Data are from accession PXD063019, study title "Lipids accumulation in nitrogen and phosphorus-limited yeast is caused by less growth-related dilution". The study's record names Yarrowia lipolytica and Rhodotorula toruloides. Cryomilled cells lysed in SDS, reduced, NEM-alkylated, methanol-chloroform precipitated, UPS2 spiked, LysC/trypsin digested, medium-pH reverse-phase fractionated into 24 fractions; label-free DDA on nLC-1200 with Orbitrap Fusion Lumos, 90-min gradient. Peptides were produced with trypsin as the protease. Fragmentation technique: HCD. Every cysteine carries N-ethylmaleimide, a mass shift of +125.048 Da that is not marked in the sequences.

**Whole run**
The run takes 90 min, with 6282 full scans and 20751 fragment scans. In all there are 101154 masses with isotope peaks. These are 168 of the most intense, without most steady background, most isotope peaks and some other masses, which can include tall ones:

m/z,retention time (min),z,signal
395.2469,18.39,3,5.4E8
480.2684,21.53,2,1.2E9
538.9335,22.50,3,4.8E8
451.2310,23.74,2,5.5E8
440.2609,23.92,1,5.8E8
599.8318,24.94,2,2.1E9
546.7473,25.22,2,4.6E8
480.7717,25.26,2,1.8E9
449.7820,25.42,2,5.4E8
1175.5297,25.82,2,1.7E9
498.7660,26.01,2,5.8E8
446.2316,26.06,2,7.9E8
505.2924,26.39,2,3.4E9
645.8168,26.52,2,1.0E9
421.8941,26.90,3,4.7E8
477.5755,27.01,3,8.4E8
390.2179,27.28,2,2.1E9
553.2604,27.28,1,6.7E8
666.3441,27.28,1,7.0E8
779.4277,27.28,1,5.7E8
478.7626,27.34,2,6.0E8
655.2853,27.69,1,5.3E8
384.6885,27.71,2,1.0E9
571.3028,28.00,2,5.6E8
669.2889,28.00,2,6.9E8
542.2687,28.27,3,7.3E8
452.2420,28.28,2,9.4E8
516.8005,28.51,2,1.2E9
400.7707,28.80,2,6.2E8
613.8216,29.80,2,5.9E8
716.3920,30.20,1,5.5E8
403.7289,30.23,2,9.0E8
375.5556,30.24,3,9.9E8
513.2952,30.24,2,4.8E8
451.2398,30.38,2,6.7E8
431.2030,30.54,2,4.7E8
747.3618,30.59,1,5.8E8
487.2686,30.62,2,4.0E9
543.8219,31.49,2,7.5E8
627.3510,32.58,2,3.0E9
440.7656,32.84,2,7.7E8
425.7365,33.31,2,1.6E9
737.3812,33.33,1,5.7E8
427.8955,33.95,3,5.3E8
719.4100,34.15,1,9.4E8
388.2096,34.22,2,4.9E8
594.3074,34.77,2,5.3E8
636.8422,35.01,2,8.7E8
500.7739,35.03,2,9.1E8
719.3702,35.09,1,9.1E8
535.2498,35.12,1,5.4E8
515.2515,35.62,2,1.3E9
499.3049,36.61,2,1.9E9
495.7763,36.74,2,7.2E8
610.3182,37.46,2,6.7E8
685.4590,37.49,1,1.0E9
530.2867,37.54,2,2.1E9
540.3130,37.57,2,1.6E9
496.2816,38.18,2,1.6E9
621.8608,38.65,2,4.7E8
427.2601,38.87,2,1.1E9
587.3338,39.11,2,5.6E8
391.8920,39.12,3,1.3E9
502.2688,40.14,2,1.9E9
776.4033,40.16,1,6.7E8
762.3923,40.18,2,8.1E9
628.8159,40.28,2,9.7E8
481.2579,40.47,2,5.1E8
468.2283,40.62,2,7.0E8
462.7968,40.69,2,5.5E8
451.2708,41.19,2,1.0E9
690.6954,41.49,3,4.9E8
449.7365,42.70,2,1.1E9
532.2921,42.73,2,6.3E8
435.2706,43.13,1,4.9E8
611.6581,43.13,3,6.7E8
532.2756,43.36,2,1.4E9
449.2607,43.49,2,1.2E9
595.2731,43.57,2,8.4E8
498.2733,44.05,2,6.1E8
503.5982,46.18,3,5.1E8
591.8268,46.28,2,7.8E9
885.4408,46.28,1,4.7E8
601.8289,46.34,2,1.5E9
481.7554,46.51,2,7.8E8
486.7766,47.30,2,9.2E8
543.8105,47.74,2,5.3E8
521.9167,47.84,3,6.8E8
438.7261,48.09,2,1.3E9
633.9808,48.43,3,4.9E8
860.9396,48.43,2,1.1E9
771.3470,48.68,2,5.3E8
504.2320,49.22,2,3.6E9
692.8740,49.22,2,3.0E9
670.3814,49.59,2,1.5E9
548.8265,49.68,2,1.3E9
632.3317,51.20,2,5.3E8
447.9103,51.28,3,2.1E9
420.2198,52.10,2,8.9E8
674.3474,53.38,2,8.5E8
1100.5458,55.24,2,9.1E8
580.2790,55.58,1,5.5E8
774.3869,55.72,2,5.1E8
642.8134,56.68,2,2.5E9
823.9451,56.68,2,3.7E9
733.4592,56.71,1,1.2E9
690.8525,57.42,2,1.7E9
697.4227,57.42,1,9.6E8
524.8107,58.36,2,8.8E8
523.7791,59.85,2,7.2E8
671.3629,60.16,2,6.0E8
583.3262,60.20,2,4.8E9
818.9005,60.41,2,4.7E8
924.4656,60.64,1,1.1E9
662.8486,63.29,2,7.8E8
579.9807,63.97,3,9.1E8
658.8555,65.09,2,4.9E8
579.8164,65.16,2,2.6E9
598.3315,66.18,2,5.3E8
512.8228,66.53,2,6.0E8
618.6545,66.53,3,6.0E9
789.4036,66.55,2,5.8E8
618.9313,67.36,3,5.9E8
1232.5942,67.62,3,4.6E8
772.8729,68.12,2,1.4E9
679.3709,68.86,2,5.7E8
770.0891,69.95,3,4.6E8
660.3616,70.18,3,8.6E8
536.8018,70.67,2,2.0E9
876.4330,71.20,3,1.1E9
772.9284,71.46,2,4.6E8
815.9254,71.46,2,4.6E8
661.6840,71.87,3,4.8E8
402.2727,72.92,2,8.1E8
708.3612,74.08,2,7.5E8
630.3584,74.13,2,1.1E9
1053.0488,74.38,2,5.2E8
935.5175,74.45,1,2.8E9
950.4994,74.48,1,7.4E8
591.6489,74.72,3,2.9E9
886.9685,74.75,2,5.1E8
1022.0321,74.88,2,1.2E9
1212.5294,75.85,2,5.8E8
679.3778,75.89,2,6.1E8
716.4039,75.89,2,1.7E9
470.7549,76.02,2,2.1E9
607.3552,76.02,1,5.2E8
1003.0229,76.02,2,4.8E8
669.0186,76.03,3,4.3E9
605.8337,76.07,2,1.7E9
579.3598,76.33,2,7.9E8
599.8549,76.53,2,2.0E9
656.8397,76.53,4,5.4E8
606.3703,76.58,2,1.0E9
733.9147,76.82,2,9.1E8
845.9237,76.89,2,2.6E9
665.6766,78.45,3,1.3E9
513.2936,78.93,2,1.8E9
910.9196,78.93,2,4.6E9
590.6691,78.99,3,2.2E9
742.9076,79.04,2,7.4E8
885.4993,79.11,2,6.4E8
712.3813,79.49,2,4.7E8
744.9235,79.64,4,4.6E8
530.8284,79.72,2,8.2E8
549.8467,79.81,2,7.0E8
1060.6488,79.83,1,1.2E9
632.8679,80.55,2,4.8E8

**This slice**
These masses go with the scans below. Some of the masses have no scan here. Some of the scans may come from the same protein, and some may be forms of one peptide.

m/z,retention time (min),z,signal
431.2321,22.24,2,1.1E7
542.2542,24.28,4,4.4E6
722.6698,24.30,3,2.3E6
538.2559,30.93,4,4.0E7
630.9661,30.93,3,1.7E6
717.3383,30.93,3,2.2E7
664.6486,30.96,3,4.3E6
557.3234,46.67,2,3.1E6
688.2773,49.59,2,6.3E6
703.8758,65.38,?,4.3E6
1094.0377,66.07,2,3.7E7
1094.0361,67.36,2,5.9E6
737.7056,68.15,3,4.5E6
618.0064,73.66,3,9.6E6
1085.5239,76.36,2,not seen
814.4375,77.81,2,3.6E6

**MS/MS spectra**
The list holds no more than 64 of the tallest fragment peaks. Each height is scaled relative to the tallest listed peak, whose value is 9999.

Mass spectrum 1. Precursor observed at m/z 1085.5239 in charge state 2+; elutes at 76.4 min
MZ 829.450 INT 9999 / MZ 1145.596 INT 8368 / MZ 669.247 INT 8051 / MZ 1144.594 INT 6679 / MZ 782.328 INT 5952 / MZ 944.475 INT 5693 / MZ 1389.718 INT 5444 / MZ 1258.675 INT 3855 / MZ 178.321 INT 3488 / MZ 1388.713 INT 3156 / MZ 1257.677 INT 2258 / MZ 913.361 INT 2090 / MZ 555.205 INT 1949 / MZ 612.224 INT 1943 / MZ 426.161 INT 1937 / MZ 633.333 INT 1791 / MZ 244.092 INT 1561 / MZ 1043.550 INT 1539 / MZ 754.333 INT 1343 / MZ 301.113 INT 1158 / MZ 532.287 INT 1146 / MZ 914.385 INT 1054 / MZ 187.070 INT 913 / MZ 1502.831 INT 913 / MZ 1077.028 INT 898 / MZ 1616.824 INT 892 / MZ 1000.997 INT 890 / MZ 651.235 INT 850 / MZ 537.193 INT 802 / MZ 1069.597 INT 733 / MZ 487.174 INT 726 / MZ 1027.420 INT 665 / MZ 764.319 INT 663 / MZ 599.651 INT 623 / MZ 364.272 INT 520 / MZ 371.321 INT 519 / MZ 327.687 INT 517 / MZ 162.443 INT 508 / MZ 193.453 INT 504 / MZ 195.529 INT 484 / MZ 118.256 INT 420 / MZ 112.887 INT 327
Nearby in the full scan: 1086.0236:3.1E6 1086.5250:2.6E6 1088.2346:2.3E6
Possible peptides:
#1 (-17.03)-QAEGGEGGIMITVDPVTGAQTR, almost certain
Labelled peaks: 829.450 y(8), 1145.596 y(11) M+1, 669.247 b(8), 1144.594 y(11), 782.328 b(9), 944.475 y(9), 1388.713 y(13), 1257.677 y(12), 913.361 b(10), 555.205 b(6), 612.224 b(7), 426.161 b(5), 633.333 y(6), 244.092 internal EGG, 1043.550 y(10), 754.333 a(9), 301.113 internal GGEG, 532.287 y(5), 187.070 internal EG, 1077.028 parent-NH3++, 651.235 b(8)-H2O, 537.193 b(6)-H2O, 764.319 b(9)-H2O

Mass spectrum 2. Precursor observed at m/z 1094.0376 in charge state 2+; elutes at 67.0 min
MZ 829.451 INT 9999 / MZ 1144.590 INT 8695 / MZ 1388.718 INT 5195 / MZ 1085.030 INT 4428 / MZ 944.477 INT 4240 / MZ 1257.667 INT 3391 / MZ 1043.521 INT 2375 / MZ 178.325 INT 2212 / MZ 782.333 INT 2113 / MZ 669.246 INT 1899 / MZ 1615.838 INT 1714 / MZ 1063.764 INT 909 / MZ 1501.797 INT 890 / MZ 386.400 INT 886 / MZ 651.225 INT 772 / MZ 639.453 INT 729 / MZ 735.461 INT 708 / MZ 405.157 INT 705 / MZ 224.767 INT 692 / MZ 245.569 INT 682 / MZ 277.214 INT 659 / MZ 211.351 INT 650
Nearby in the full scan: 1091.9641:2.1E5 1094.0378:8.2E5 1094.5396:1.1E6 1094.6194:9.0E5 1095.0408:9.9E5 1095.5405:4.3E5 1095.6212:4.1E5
Compared with scan 1, the neutral mass is about 17.03 Da heavier. Shared peaks include scan 1's y(8), y(9), y(11), y(12) and y(13).
Possible peptides:
#1 QAEGGEGGIMITVDPVTGAQTR, highly likely
Labelled peaks: 829.451 y(8), 1144.590 y(11), 1388.718 y(13), 1085.030 parent-H2O++, 944.477 y(9), 1257.667 y(12), 782.333 b(9)-NH3, 669.246 b(8)-NH3, 1615.838 y(16), 1501.797 y(14)

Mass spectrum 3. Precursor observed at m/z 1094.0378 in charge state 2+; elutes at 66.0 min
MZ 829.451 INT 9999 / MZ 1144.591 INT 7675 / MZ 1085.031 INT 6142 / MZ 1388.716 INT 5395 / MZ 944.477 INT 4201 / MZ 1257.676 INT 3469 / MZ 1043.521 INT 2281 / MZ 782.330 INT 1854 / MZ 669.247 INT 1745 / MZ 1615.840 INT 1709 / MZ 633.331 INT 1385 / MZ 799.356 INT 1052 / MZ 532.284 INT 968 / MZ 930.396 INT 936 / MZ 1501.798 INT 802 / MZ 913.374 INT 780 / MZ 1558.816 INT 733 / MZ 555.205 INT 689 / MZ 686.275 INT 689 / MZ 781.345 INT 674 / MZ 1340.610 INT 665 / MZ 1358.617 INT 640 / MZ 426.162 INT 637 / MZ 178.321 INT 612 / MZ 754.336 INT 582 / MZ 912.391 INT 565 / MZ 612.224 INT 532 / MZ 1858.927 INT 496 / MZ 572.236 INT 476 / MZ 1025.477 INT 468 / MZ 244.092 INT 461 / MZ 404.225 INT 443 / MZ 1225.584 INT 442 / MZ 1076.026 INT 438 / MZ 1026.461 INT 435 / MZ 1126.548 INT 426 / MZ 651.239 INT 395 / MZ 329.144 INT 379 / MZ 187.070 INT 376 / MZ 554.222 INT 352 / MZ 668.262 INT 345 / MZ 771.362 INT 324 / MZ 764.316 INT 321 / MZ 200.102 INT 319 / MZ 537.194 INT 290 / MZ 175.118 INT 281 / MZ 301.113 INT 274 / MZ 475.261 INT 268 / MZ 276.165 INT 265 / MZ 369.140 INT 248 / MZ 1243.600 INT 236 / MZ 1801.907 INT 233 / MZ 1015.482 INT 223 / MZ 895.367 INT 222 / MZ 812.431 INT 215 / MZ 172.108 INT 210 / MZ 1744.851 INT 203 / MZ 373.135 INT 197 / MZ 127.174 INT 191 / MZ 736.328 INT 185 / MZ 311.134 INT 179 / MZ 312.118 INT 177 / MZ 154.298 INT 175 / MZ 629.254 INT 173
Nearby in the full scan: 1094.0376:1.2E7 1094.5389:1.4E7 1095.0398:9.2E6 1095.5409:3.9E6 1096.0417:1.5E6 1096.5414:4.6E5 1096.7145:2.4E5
Same precursor as scan 2. Shared peaks include that scan's y(8), y(9), y(11), y(12), y(13), y(14) and y(16).
Possible peptides:
#1 QAEGGEGGIMITVDPVTGAQTR, almost certain
Labelled peaks: 829.451 y(8), 1144.591 y(11), 1085.031 parent-H2O++, 1388.716 y(13), 944.477 y(9), 1257.676 y(12), 782.330 b(9)-NH3, 669.247 b(8)-NH3, 1615.840 y(16), 633.331 y(6), 799.356 b(9), 532.284 y(5), 930.396 b(10), 1501.798 y(14), 913.374 b(10)-NH3, 1558.816 y(15), 555.205 b(6)-NH3, 686.275 b(8), 781.345 b(9)-H2O, 1340.610 b(14)-H2O, 1358.617 b(14), 426.162 b(5)-NH3, 912.391 b(10)-H2O, 612.224 b(7)-NH3, 1858.927 y(19), 1025.477 b(11)-H2O, 244.092 internal EGG, 404.225 y(3), 1225.584 b(13)-H2O, 1026.461 b(11)-NH3, 329.144 b(3), 187.070 internal EG, 554.222 b(6)-H2O, 668.262 b(8)-H2O, 771.362 a(9), 200.102 b(2), 175.118 y(1), 301.113 internal GGEG, 475.261 y(4), 276.165 y(2), 369.140 b(4)-NH3, 1243.600 b(13), 1801.907 y(18), 812.431 y(8)-NH3, 172.108 a(2), 373.135 internal EGGE, 311.134 b(3)-H2O, 312.118 b(3)-NH3, 629.254 b(7)

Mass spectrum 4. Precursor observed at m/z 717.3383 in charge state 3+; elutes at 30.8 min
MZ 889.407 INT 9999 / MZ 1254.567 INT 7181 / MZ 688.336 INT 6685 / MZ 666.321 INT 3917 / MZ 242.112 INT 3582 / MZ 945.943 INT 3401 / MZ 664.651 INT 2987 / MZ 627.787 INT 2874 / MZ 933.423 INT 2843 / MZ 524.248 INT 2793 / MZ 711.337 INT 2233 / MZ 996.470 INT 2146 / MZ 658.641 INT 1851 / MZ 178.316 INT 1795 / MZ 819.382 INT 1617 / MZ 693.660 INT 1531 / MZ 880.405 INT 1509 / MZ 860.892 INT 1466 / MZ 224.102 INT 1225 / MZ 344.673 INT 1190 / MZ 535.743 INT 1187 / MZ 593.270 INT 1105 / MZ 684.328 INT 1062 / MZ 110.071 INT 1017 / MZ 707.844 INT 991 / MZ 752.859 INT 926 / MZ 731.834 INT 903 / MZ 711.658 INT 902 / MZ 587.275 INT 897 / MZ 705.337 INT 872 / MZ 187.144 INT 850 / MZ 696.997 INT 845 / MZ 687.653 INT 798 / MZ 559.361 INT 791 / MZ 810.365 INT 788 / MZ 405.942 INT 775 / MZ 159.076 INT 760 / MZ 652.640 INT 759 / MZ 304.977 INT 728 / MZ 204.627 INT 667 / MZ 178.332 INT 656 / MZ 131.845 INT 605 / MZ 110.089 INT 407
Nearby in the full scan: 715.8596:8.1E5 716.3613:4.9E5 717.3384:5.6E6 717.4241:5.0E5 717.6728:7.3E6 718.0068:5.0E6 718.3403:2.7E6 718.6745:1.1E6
Possible peptides:
#1 ASTIGTDHIPSHNMPQNSSR, almost certain
Labelled peaks: 889.407 y(16)++, 1254.567 y(11), 688.336 y(6), 666.321 b(13)++, 242.112 b(3)-H2O, 945.943 y(17)++, 664.651 y(18)+++, 627.787 y(11)++, 933.423 y(8), 711.337 parent-H2O+++, 996.470 y(18)++, 819.382 y(7), 693.660 y(19)+++, 880.405 y(16)-H2O++, 860.892 y(15)++, 344.673 y(6)++, 535.743 y(9)++, 684.328 y(12)++, 110.071 immonium H, 752.859 y(13)++, 731.834 b(14)++, 711.658 parent-NH3+++, 810.365 y(14)++, 159.076 b(2)

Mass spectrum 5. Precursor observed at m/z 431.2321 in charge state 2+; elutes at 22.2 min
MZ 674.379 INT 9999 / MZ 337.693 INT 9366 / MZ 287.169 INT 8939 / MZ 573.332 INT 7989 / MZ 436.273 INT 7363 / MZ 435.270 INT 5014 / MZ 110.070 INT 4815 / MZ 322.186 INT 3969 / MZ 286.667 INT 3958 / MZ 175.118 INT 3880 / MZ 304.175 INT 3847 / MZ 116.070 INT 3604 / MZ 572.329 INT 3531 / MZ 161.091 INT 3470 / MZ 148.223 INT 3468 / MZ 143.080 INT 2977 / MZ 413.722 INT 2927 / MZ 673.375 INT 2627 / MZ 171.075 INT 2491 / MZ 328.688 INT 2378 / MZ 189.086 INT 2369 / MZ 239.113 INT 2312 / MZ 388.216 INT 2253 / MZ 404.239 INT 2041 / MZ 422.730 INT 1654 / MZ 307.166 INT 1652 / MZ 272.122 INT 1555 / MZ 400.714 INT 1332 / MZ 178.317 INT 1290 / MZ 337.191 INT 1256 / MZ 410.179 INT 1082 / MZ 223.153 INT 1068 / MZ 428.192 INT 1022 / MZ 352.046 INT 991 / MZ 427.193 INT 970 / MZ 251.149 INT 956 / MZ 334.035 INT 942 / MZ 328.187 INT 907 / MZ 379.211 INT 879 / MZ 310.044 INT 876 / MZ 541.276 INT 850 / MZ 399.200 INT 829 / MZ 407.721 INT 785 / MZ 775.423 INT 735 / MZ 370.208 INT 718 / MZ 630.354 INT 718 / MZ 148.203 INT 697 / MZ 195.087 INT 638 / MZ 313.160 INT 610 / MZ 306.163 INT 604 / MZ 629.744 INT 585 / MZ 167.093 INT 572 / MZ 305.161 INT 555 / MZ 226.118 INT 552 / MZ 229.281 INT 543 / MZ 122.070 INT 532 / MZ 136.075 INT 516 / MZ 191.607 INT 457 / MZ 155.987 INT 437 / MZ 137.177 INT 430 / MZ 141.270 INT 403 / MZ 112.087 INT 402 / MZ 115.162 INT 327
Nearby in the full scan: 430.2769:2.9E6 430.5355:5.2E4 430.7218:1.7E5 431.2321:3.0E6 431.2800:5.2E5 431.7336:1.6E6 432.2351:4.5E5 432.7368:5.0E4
Possible peptides:
#1 STTHIFR, highly likely
Labelled peaks: 435.270 y(3), 110.070 immonium H, 322.186 y(2), 286.667 y(4)++, 175.118 y(1), 304.175 y(2)-H2O, 572.329 y(4), 161.091 a(2), 673.375 y(5), 171.075 b(2)-H2O, 189.086 b(2), 272.122 b(3)-H2O, 337.191 y(5)++, 427.193 b(4), 328.187 y(5)-H2O++, 399.200 a(4), 305.161 y(2)-NH3, 112.087 immonium R-NH3

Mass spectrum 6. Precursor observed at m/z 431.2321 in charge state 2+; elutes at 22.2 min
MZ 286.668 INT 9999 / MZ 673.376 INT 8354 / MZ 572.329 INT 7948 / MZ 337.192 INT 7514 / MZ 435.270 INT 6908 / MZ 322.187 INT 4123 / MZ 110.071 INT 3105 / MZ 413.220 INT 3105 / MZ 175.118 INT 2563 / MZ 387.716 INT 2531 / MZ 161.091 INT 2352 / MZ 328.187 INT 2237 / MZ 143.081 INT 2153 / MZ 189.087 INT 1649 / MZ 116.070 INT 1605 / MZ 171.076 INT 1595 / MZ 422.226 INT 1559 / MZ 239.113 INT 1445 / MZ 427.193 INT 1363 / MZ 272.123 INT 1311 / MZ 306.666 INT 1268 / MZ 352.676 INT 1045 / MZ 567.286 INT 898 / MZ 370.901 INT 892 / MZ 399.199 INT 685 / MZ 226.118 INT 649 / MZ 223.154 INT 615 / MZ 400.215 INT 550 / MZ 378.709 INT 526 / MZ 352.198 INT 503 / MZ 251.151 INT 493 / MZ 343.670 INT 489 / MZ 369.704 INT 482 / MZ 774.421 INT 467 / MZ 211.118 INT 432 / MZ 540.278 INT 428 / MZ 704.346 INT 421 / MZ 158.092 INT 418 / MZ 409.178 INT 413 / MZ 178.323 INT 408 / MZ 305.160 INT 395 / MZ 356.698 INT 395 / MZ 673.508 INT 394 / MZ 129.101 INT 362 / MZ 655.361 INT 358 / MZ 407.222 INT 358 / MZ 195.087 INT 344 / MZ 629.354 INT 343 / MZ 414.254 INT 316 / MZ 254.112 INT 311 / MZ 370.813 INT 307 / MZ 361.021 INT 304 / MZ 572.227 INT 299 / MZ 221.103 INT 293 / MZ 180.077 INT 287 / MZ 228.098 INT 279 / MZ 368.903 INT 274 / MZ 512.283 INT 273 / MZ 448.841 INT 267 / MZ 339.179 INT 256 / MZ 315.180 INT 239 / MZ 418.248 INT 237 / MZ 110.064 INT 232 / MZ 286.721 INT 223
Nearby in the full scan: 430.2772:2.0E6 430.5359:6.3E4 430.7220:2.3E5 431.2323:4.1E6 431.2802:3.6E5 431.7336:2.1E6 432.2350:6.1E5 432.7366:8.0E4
Same precursor as scan 5 and at about the same time. The peaks in common include scan 5's b(4), y(1), y(2), y(3), y(4), y(4)++, y(5) and y(5)++.
Possible peptides:
#1 STTHIFR, almost certain
Labelled peaks: 286.668 y(4)++, 673.376 y(5), 572.329 y(4), 337.192 y(5)++, 435.270 y(3), 322.187 y(2), 110.071 immonium H, 175.118 y(1), 387.716 y(6)++, 161.091 a(2), 328.187 y(5)-H2O++, 189.087 b(2), 171.076 b(2)-H2O, 422.226 parent-H2O++, 239.113 internal TH, 427.193 b(4), 272.123 b(3)-H2O, 399.199 a(4), 223.154 internal HI-CO, 378.709 y(6)-H2O++, 352.198 internal THI, 251.151 internal HI, 774.421 y(6), 211.118 internal TH-CO, 540.278 b(5), 158.092 y(1)-NH3, 409.178 b(4)-H2O, 305.160 y(2)-NH3, 655.361 y(5)-H2O, 221.103 internal TH-H2O, 512.283 a(5), 418.248 y(3)-NH3

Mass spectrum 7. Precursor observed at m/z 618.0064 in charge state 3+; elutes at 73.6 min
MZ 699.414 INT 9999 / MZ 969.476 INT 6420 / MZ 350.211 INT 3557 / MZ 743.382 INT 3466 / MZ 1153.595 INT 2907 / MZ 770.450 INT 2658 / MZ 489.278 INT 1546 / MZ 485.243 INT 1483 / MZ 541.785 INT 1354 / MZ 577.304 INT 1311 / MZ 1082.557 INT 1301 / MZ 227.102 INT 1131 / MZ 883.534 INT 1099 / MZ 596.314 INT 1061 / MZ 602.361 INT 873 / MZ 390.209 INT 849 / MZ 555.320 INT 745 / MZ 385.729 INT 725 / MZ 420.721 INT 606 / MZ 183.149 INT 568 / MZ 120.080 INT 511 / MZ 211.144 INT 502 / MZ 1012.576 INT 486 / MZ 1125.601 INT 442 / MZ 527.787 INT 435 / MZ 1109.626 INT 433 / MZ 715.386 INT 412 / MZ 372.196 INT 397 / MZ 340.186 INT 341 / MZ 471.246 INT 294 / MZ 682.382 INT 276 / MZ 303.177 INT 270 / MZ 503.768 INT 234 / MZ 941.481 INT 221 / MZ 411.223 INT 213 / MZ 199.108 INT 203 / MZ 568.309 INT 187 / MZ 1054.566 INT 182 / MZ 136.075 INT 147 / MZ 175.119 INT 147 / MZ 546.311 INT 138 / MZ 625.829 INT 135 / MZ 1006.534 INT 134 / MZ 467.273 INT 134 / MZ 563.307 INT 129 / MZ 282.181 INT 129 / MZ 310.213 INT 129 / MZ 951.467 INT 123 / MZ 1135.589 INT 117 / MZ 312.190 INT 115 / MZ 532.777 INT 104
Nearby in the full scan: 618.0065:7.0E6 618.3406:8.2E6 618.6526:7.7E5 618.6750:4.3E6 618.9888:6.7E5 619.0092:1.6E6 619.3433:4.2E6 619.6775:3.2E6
Possible peptides:
#1 RPGGVEFPELAPLVSGAR, about even
#2 RPGGVEFPEIAPLVSGAR, about even
The sequence fits with Ile and with Leu.
Labelled peaks (best match): 699.414 y(7), 969.476 b(9), 350.211 y(7)++, 743.382 b(7), 1153.595 b(11), 770.450 y(8), 489.278 y(5), 485.243 b(9)++, 541.785 b(10)++, 577.304 b(11)++, 1082.557 b(10), 227.102 internal PE, 883.534 y(9), 596.314 b(6), 602.361 y(6), 390.209 y(4), 555.320 y(11)++, 385.729 y(8)++, 420.721 b(8)++, 183.149 internal PL-CO, 120.080 immonium F, 211.144 internal PL, 1012.576 y(10), 1125.601 a(11), 1109.626 y(11), 715.386 a(7), 372.196 b(7)++, 340.186 internal PEL, 303.177 y(3), 941.481 a(9), 411.223 internal PELA, 199.108 internal PE-CO, 1054.566 a(10), 175.119 y(1), 546.311 y(11)-H2O++, 625.829 b(12)++, 467.273 b(5), 282.181 internal LAP, 310.213 internal PLV, 951.467 b(9)-H2O, 1135.589 b(11)-H2O, 532.777 b(10)-H2O++

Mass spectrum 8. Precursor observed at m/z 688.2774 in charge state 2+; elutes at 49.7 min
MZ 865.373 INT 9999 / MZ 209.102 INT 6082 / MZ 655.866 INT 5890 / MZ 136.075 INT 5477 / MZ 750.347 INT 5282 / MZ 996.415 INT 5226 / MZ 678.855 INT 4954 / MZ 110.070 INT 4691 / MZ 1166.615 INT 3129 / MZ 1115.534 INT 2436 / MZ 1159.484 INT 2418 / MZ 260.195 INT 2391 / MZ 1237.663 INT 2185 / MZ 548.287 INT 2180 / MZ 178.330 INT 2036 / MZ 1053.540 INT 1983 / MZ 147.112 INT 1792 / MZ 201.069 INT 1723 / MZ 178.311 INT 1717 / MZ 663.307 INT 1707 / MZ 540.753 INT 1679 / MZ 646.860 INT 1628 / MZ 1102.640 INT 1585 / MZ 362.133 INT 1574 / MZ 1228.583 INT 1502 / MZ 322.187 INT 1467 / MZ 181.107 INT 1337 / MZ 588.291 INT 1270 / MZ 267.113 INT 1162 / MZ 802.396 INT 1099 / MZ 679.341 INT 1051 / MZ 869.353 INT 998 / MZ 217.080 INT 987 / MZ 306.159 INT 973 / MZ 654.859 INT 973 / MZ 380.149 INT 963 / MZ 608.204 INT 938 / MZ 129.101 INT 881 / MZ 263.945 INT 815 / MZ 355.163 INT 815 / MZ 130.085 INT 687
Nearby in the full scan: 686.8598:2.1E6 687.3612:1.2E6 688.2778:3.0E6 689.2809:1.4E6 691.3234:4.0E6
Possible peptides:
#1 ESYMDSDLEMR, almost certain
Labelled peaks: 865.373 y(7), 136.075 immonium Y, 750.347 y(6), 996.415 y(8), 1159.484 y(9), 548.287 y(4), 663.307 y(5), 362.133 b(3)-H2O, 217.080 b(2), 306.159 y(2), 380.149 b(3), 608.204 b(5)-H2O

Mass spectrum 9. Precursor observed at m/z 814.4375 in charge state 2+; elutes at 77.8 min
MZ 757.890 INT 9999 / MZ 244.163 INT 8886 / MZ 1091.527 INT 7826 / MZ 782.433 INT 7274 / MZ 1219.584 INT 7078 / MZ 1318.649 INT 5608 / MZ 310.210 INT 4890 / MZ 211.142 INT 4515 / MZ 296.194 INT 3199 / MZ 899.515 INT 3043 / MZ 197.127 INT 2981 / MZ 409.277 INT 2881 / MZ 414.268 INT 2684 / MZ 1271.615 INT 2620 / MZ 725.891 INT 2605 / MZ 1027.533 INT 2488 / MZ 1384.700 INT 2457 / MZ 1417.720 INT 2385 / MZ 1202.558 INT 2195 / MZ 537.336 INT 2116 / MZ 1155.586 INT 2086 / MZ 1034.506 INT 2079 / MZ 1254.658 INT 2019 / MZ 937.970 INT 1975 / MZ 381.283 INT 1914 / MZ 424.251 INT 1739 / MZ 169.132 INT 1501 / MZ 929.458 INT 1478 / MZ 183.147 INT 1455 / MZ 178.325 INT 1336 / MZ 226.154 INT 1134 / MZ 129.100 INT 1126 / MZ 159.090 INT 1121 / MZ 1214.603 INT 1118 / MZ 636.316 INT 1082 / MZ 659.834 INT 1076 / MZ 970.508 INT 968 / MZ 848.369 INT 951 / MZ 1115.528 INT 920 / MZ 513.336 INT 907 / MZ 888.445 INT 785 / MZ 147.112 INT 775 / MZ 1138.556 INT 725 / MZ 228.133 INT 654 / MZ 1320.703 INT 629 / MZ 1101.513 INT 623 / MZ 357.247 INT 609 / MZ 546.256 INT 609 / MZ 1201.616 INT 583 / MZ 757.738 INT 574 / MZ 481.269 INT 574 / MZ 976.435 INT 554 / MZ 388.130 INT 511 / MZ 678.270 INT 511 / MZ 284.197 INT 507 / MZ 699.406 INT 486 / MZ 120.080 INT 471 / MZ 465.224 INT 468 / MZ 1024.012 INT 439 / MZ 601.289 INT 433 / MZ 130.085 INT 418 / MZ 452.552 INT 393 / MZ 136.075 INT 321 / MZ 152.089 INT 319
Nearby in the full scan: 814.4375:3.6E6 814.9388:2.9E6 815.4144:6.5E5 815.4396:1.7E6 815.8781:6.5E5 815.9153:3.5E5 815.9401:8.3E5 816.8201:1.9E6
Possible peptides:
#1 IPVVQGGMM(+15.99)WVGLPK, about even
#2 IPVVQGGM(+15.99)MWVGLPK, about even
The fragments leave the site open.
Labelled peaks (best match): 757.890 y(14)++, 244.163 y(2), 1091.527 y(10), 782.433 parent-CH4SO++, 1219.584 y(11), 1318.649 y(12), 310.210 b(3), 211.142 b(2), 296.194 internal PVV, 197.127 internal PV, 409.277 b(4), 414.268 y(4), 1271.615 b(12), 725.891 y(14)-CH4SO++, 1027.533 y(10)-CH4SO, 1384.700 b(13), 1417.720 y(13), 1202.558 y(11)-NH3, 537.336 b(5), 1155.586 y(11)-CH4SO, 1034.506 y(9), 1254.658 y(12)-CH4SO, 381.283 a(4), 424.251 internal PVVQ, 169.132 internal PV-CO, 929.458 b(9), 183.147 a(2), 226.154 y(2)-H2O, 129.100 y(1)-H2O, 159.090 immonium W, 1214.603 b(11), 659.834 y(12)++, 970.508 y(9)-CH4SO, 1115.528 b(10), 513.336 y(5), 147.112 y(1), 228.133 internal VQ, 1320.703 b(13)-CH4SO, 357.247 y(3), 481.269 internal PVVQG, 699.406 y(6), 130.085 y(1)-NH3

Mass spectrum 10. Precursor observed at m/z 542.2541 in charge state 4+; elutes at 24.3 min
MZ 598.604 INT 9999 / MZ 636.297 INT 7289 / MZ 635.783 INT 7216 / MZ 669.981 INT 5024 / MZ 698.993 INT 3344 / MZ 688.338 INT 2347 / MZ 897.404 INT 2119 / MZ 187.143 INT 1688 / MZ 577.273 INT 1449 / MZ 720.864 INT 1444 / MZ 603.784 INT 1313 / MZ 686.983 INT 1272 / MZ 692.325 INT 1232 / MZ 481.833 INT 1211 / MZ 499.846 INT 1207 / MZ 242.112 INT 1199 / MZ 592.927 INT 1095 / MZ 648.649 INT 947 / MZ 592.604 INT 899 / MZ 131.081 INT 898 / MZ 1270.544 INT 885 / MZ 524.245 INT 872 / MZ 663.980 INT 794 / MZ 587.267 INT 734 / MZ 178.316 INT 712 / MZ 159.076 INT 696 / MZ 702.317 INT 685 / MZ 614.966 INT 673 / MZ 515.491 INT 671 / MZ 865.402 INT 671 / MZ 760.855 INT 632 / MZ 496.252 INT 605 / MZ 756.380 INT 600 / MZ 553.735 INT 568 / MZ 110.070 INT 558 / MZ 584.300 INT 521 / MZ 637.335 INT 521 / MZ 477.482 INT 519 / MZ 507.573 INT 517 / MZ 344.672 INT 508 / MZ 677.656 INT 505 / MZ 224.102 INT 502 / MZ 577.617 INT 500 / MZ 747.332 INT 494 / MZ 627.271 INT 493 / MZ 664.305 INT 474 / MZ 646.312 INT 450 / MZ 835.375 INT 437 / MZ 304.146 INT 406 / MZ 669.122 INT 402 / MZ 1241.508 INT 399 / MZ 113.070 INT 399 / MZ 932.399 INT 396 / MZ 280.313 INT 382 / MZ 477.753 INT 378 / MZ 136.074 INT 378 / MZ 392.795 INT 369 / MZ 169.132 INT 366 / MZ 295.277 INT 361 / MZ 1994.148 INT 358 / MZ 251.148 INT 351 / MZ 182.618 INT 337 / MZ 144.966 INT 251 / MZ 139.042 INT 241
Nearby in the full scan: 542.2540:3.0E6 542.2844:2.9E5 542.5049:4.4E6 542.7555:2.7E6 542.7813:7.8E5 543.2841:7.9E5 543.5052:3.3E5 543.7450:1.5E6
Against scan 4, the neutral mass is about 15.99 Da heavier. The peaks in common include that scan's b(2), y(6) and y(6)++. Shifted by that mass, divided by the ion's charge: scan 4's y(7) to 835.375, y(11)++ to 635.783, y(12)++ to 692.325, y(13)++ to 760.855, y(16)++ to 897.404.
Possible peptides:
#1 ASTIGTDHIPSHNM(+15.99)PQNSSR, almost certain
Labelled peaks: 598.604 y(16)+++, 636.297 y(17)+++, 635.783 y(11)++, 669.981 y(18)+++, 698.993 y(19)+++, 688.338 y(6), 897.404 y(16)++, 603.784 y(11)-CH4SO++, 692.325 y(12)++, 242.112 b(3)-H2O, 131.081 a(2), 159.076 b(2), 865.402 y(16)-CH4SO++, 760.855 y(13)++, 110.070 immonium H, 507.573 y(13)+++, 344.672 y(6)++, 627.271 y(11)-NH3++, 835.375 y(7), 251.148 internal HI

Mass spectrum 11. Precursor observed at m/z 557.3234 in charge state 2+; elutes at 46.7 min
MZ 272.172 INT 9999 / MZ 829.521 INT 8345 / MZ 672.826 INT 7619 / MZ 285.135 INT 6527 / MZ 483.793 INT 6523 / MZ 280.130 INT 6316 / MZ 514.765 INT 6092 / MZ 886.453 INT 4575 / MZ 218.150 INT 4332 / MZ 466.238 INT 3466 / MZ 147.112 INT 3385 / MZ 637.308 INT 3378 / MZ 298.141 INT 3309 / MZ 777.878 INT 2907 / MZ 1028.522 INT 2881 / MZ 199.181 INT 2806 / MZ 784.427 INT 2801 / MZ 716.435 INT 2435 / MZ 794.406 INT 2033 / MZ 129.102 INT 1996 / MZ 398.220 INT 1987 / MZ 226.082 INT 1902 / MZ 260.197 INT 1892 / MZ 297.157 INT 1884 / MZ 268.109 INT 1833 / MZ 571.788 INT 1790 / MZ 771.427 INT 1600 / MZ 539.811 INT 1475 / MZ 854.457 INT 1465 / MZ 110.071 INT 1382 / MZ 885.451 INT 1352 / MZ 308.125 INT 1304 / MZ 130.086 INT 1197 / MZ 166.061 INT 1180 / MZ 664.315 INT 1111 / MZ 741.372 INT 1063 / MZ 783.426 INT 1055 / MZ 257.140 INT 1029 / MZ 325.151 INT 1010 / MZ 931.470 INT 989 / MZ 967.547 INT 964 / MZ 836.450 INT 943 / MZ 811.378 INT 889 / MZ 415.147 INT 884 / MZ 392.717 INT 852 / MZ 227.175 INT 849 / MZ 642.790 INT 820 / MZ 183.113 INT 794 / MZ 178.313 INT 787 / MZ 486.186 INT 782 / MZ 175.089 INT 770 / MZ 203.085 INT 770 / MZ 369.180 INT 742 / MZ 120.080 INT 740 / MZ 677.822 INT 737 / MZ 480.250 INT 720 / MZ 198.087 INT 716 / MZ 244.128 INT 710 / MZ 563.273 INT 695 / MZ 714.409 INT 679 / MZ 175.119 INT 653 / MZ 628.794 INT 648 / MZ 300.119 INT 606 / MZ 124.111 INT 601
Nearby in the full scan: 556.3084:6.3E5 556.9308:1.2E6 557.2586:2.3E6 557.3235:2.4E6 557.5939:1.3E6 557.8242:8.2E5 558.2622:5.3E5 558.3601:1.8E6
Possible peptides:
#1 FHLQNTIIK, almost certain
Labelled peaks: 829.521 y(7), 285.135 b(2), 483.793 y(8)++, 147.112 y(1), 716.435 y(6), 129.102 y(1)-H2O, 398.220 b(3), 260.197 y(2), 854.457 b(7), 110.071 immonium H, 130.086 y(1)-NH3, 741.372 b(6), 257.140 a(2), 967.547 b(8), 836.450 b(7)-H2O, 120.080 immonium F

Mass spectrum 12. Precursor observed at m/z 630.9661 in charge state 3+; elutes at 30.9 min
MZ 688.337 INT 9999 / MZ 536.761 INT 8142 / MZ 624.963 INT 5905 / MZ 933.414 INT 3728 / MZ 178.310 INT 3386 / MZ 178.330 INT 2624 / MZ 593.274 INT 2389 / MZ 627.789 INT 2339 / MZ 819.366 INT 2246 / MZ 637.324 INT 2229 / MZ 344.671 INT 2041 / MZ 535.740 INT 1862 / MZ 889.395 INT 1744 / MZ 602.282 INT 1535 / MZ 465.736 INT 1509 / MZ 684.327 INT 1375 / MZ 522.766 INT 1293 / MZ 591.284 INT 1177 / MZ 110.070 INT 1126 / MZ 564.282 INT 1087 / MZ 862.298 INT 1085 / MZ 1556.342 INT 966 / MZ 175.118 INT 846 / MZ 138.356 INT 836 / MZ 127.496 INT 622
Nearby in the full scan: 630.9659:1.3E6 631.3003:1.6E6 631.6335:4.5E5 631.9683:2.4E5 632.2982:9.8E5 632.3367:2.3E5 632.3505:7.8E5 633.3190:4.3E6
Compared with scan 4, the neutral mass is about 259.12 Da lighter. The two peak together, so the shorter may have broken off the longer in the ion source. Recurring here: that scan's y(6), y(6)++, y(7), y(8), y(9)++, y(11)++, y(12)++ and y(16)++. Shifted by that mass, divided by the ion's charge: that scan's b(13)++ to 536.761 (b(10)++ here), b(14)++ to 602.282 (b(11)++ here).
Possible peptides:
#1 IGTDHIPSHNMPQNSSR, almost certain
Labelled peaks: 688.337 y(6), 536.761 b(10)++, 624.963 parent-H2O+++, 933.414 y(8), 593.274 b(11)-H2O++, 627.789 y(11)++, 819.366 y(7), 637.324 b(6), 344.671 y(6)++, 535.740 y(9)++, 889.395 y(16)++, 602.282 b(11)++, 684.327 y(12)++, 591.284 y(5), 110.070 immonium H, 175.118 y(1)

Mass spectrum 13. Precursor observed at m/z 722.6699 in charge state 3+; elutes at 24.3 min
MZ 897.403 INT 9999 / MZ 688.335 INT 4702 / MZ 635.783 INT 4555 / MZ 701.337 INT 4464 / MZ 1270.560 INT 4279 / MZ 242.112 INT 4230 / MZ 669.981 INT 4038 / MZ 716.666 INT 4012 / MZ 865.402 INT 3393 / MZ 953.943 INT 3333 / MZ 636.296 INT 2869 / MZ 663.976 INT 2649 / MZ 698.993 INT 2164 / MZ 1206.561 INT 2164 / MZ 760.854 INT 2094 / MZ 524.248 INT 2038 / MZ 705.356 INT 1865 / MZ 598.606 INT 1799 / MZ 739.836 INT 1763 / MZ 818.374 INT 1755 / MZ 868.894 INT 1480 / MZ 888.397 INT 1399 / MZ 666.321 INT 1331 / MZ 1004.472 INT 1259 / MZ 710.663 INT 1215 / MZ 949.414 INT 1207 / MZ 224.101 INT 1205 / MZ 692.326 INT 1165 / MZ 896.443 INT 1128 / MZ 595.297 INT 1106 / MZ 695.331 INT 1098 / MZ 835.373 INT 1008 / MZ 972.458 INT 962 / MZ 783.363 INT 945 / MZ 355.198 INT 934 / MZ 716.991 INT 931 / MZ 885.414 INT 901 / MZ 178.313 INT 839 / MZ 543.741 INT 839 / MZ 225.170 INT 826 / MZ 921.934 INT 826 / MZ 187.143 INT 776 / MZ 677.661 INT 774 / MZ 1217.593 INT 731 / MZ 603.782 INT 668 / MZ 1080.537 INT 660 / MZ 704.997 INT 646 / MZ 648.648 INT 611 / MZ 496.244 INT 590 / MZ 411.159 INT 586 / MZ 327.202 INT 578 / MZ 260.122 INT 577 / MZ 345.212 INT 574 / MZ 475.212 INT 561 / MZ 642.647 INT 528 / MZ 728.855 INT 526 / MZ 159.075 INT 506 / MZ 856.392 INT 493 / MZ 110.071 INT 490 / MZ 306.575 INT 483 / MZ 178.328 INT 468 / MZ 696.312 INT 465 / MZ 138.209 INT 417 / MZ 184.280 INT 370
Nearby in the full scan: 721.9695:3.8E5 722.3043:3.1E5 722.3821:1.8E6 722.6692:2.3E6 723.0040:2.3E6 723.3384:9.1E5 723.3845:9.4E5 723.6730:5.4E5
The same neutral mass as scan 10, in a different charge state and at about the same time. Recurring here: that scan's y(7), y(11)++, y(12)++, y(13)++, y(16)++, y(17)+++, y(18)+++ and y(19)+++.
Possible peptides:
#1 ASTIGTDHIPSHNM(+15.99)PQNSSR, almost certain
Labelled peaks: 897.403 y(16)++, 688.335 y(6), 635.783 y(11)++, 701.337 parent-CH4SO+++, 1270.560 y(11), 242.112 b(3)-H2O, 669.981 y(18)+++, 716.666 parent-H2O+++, 865.402 y(16)-CH4SO++, 953.943 y(17)++, 636.296 y(17)+++, 698.993 y(19)+++, 1206.561 y(11)-CH4SO, 760.854 y(13)++, 739.836 b(14)++, 818.374 y(14)++, 868.894 y(15)++, 888.397 y(16)-H2O++, 666.321 b(13)++, 1004.472 y(18)++, 949.414 y(8), 692.326 y(12)++, 896.443 b(9), 835.373 y(7), 783.363 b(8), 355.198 b(4)-H2O, 716.991 parent-NH3+++, 885.414 y(8)-CH4SO, 543.741 y(9)++, 1217.593 b(12), 603.782 y(11)-CH4SO++, 1080.537 b(11), 260.122 b(3), 475.212 y(8)++, 728.855 y(13)-CH4SO++, 159.075 b(2), 110.071 immonium H

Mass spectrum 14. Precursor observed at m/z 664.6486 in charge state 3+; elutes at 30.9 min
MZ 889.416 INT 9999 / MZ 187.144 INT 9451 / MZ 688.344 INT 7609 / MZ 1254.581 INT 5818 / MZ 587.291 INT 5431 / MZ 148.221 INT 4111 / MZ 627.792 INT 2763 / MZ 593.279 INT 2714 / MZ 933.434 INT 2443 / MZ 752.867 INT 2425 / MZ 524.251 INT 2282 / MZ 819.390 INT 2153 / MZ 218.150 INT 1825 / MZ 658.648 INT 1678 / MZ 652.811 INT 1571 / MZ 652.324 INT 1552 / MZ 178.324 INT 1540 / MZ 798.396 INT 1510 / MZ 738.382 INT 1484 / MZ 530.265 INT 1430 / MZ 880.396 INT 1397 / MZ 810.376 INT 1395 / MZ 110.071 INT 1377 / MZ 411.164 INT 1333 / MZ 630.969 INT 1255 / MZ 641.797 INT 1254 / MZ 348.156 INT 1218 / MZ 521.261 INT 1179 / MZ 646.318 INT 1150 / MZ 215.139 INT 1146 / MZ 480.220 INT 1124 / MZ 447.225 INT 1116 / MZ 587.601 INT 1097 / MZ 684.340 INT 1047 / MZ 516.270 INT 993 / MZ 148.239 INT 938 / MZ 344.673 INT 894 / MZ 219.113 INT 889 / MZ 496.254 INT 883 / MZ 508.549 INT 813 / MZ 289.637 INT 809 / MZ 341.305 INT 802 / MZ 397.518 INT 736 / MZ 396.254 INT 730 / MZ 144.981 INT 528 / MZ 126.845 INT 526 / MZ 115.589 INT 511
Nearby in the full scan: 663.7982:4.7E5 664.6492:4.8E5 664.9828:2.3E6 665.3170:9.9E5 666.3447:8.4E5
Compared with scan 12, the neutral mass is about 101.05 Da heavier. The two peak together, so the shorter may have broken off the longer in the ion source. Recurring here: that scan's y(6), y(6)++, y(8), y(11)++, y(12)++ and y(16)++. Shifted by that mass, divided by the ion's charge: scan 12's b(6) to 738.382 (b(7) here), b(10)++ to 587.291 (b(11)++ here), b(11)++ to 652.811 (b(12)++ here).
Possible peptides:
#1 TIGTDHIPSHNMPQNSSR, highly likely
Labelled peaks: 889.416 y(16)++, 187.144 a(2), 688.344 y(6), 1254.581 y(11), 587.291 b(11)++, 627.792 y(11)++, 593.279 y(16)+++, 933.434 y(8), 752.867 y(13)++, 819.390 y(7), 658.648 parent-H2O+++, 652.811 b(12)++, 738.382 b(7), 530.265 b(10)++, 880.396 y(16)-H2O++, 810.376 y(14)++, 110.071 immonium H, 411.164 internal GTDH, 630.969 y(17)+++, 521.261 b(10)-H2O++, 215.139 b(2), 684.340 y(12)++, 344.673 y(6)++

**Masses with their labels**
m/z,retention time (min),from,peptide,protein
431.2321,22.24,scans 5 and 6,STTHIFR,2-nitropropane dioxygenase (A0A511K8B3)
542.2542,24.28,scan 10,ASTIGTDHIPSHNM(+15.99)PQNSSR,BY PROTMAP: gi|647396724|emb|CDR39189.1| RHTO0S04e02630g1_1 [Rhodosporidium toruloides] (A0A0K3CH50)
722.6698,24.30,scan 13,ASTIGTDHIPSHNM(+15.99)PQNSSR,BY PROTMAP: gi|647396724|emb|CDR39189.1| RHTO0S04e02630g1_1 [Rhodosporidium toruloides] (A0A0K3CH50)
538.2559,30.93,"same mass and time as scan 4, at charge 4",ASTIGTDHIPSHNMPQNSSR,BY PROTMAP: gi|647396724|emb|CDR39189.1| RHTO0S04e02630g1_1 [Rhodosporidium toruloides] (A0A0K3CH50)
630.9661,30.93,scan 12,IGTDHIPSHNMPQNSSR,BY PROTMAP: gi|647396724|emb|CDR39189.1| RHTO0S04e02630g1_1 [Rhodosporidium toruloides] (A0A0K3CH50)
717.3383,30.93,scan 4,ASTIGTDHIPSHNMPQNSSR,BY PROTMAP: gi|647396724|emb|CDR39189.1| RHTO0S04e02630g1_1 [Rhodosporidium toruloides] (A0A0K3CH50)
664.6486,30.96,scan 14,TIGTDHIPSHNMPQNSSR,BY PROTMAP: gi|647396724|emb|CDR39189.1| RHTO0S04e02630g1_1 [Rhodosporidium toruloides] (A0A0K3CH50)
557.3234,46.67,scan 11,FHLQNTIIK,BY PROTMAP: gi|647396724|emb|CDR39189.1| RHTO0S04e02630g1_1 [Rhodosporidium toruloides] (A0A0K3CH50)
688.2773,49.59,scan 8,ESYMDSDLEMR,BY PROTMAP: gi|647396724|emb|CDR39189.1| RHTO0S04e02630g1_1 [Rhodosporidium toruloides] (A0A0K3CH50)
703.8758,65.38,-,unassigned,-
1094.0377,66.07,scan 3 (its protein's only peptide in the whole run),QAEGGEGGIMITVDPVTGAQTR,BY PROTMAP: gi|472583233|gb|EMS20876.1| RAN protein binding protein [Rhodosporidium toruloides NP11] gi|647402642|emb|CDR48855.1| RHTO0S21e00298g1_1 [Rhodosporidium toruloides] (A0A0K3CNZ3) (rests on one peptide)
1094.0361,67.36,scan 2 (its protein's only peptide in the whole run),QAEGGEGGIMITVDPVTGAQTR,BY PROTMAP: gi|472583233|gb|EMS20876.1| RAN protein binding protein [Rhodosporidium toruloides NP11] gi|647402642|emb|CDR48855.1| RHTO0S21e00298g1_1 [Rhodosporidium toruloides] (A0A0K3CNZ3) (rests on one peptide)
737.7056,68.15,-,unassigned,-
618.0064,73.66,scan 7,RPGGVEFPELAPLVSGAR (I or L uncertain),2-nitropropane dioxygenase (A0A511K8B3)
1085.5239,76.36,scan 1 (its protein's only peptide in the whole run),(-17.03)-QAEGGEGGIMITVDPVTGAQTR,BY PROTMAP: gi|472583233|gb|EMS20876.1| RAN protein binding protein [Rhodosporidium toruloides NP11] gi|647402642|emb|CDR48855.1| RHTO0S21e00298g1_1 [Rhodosporidium toruloides] (A0A0K3CNZ3) (rests on one peptide)
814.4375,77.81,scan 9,IPVVQGGMM(+15.99)WVGLPK (site uncertain),2-nitropropane dioxygenase (A0A511K8B3)

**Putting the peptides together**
- Scans 4, 8, 10, 11, 12, 13 and 14: 5 peptides of BY PROTMAP: gi|647396724|emb|CDR39189.1| RHTO0S04e02630g1_1 [Rhodosporidium toruloides] (FGENESH: predicted gene_9.251, A0A0K3CH50). These scans cover residues 55-65, 179-198 and 1029-1037 of its 1229 residues.
- Scans 5, 6, 7 and 9: 3 peptides of 2-nitropropane dioxygenase (Rt10032_c01g0233, A0A511K8B3). These scans cover residues 28-42, 240-246 and 269-286 of its 344 residues.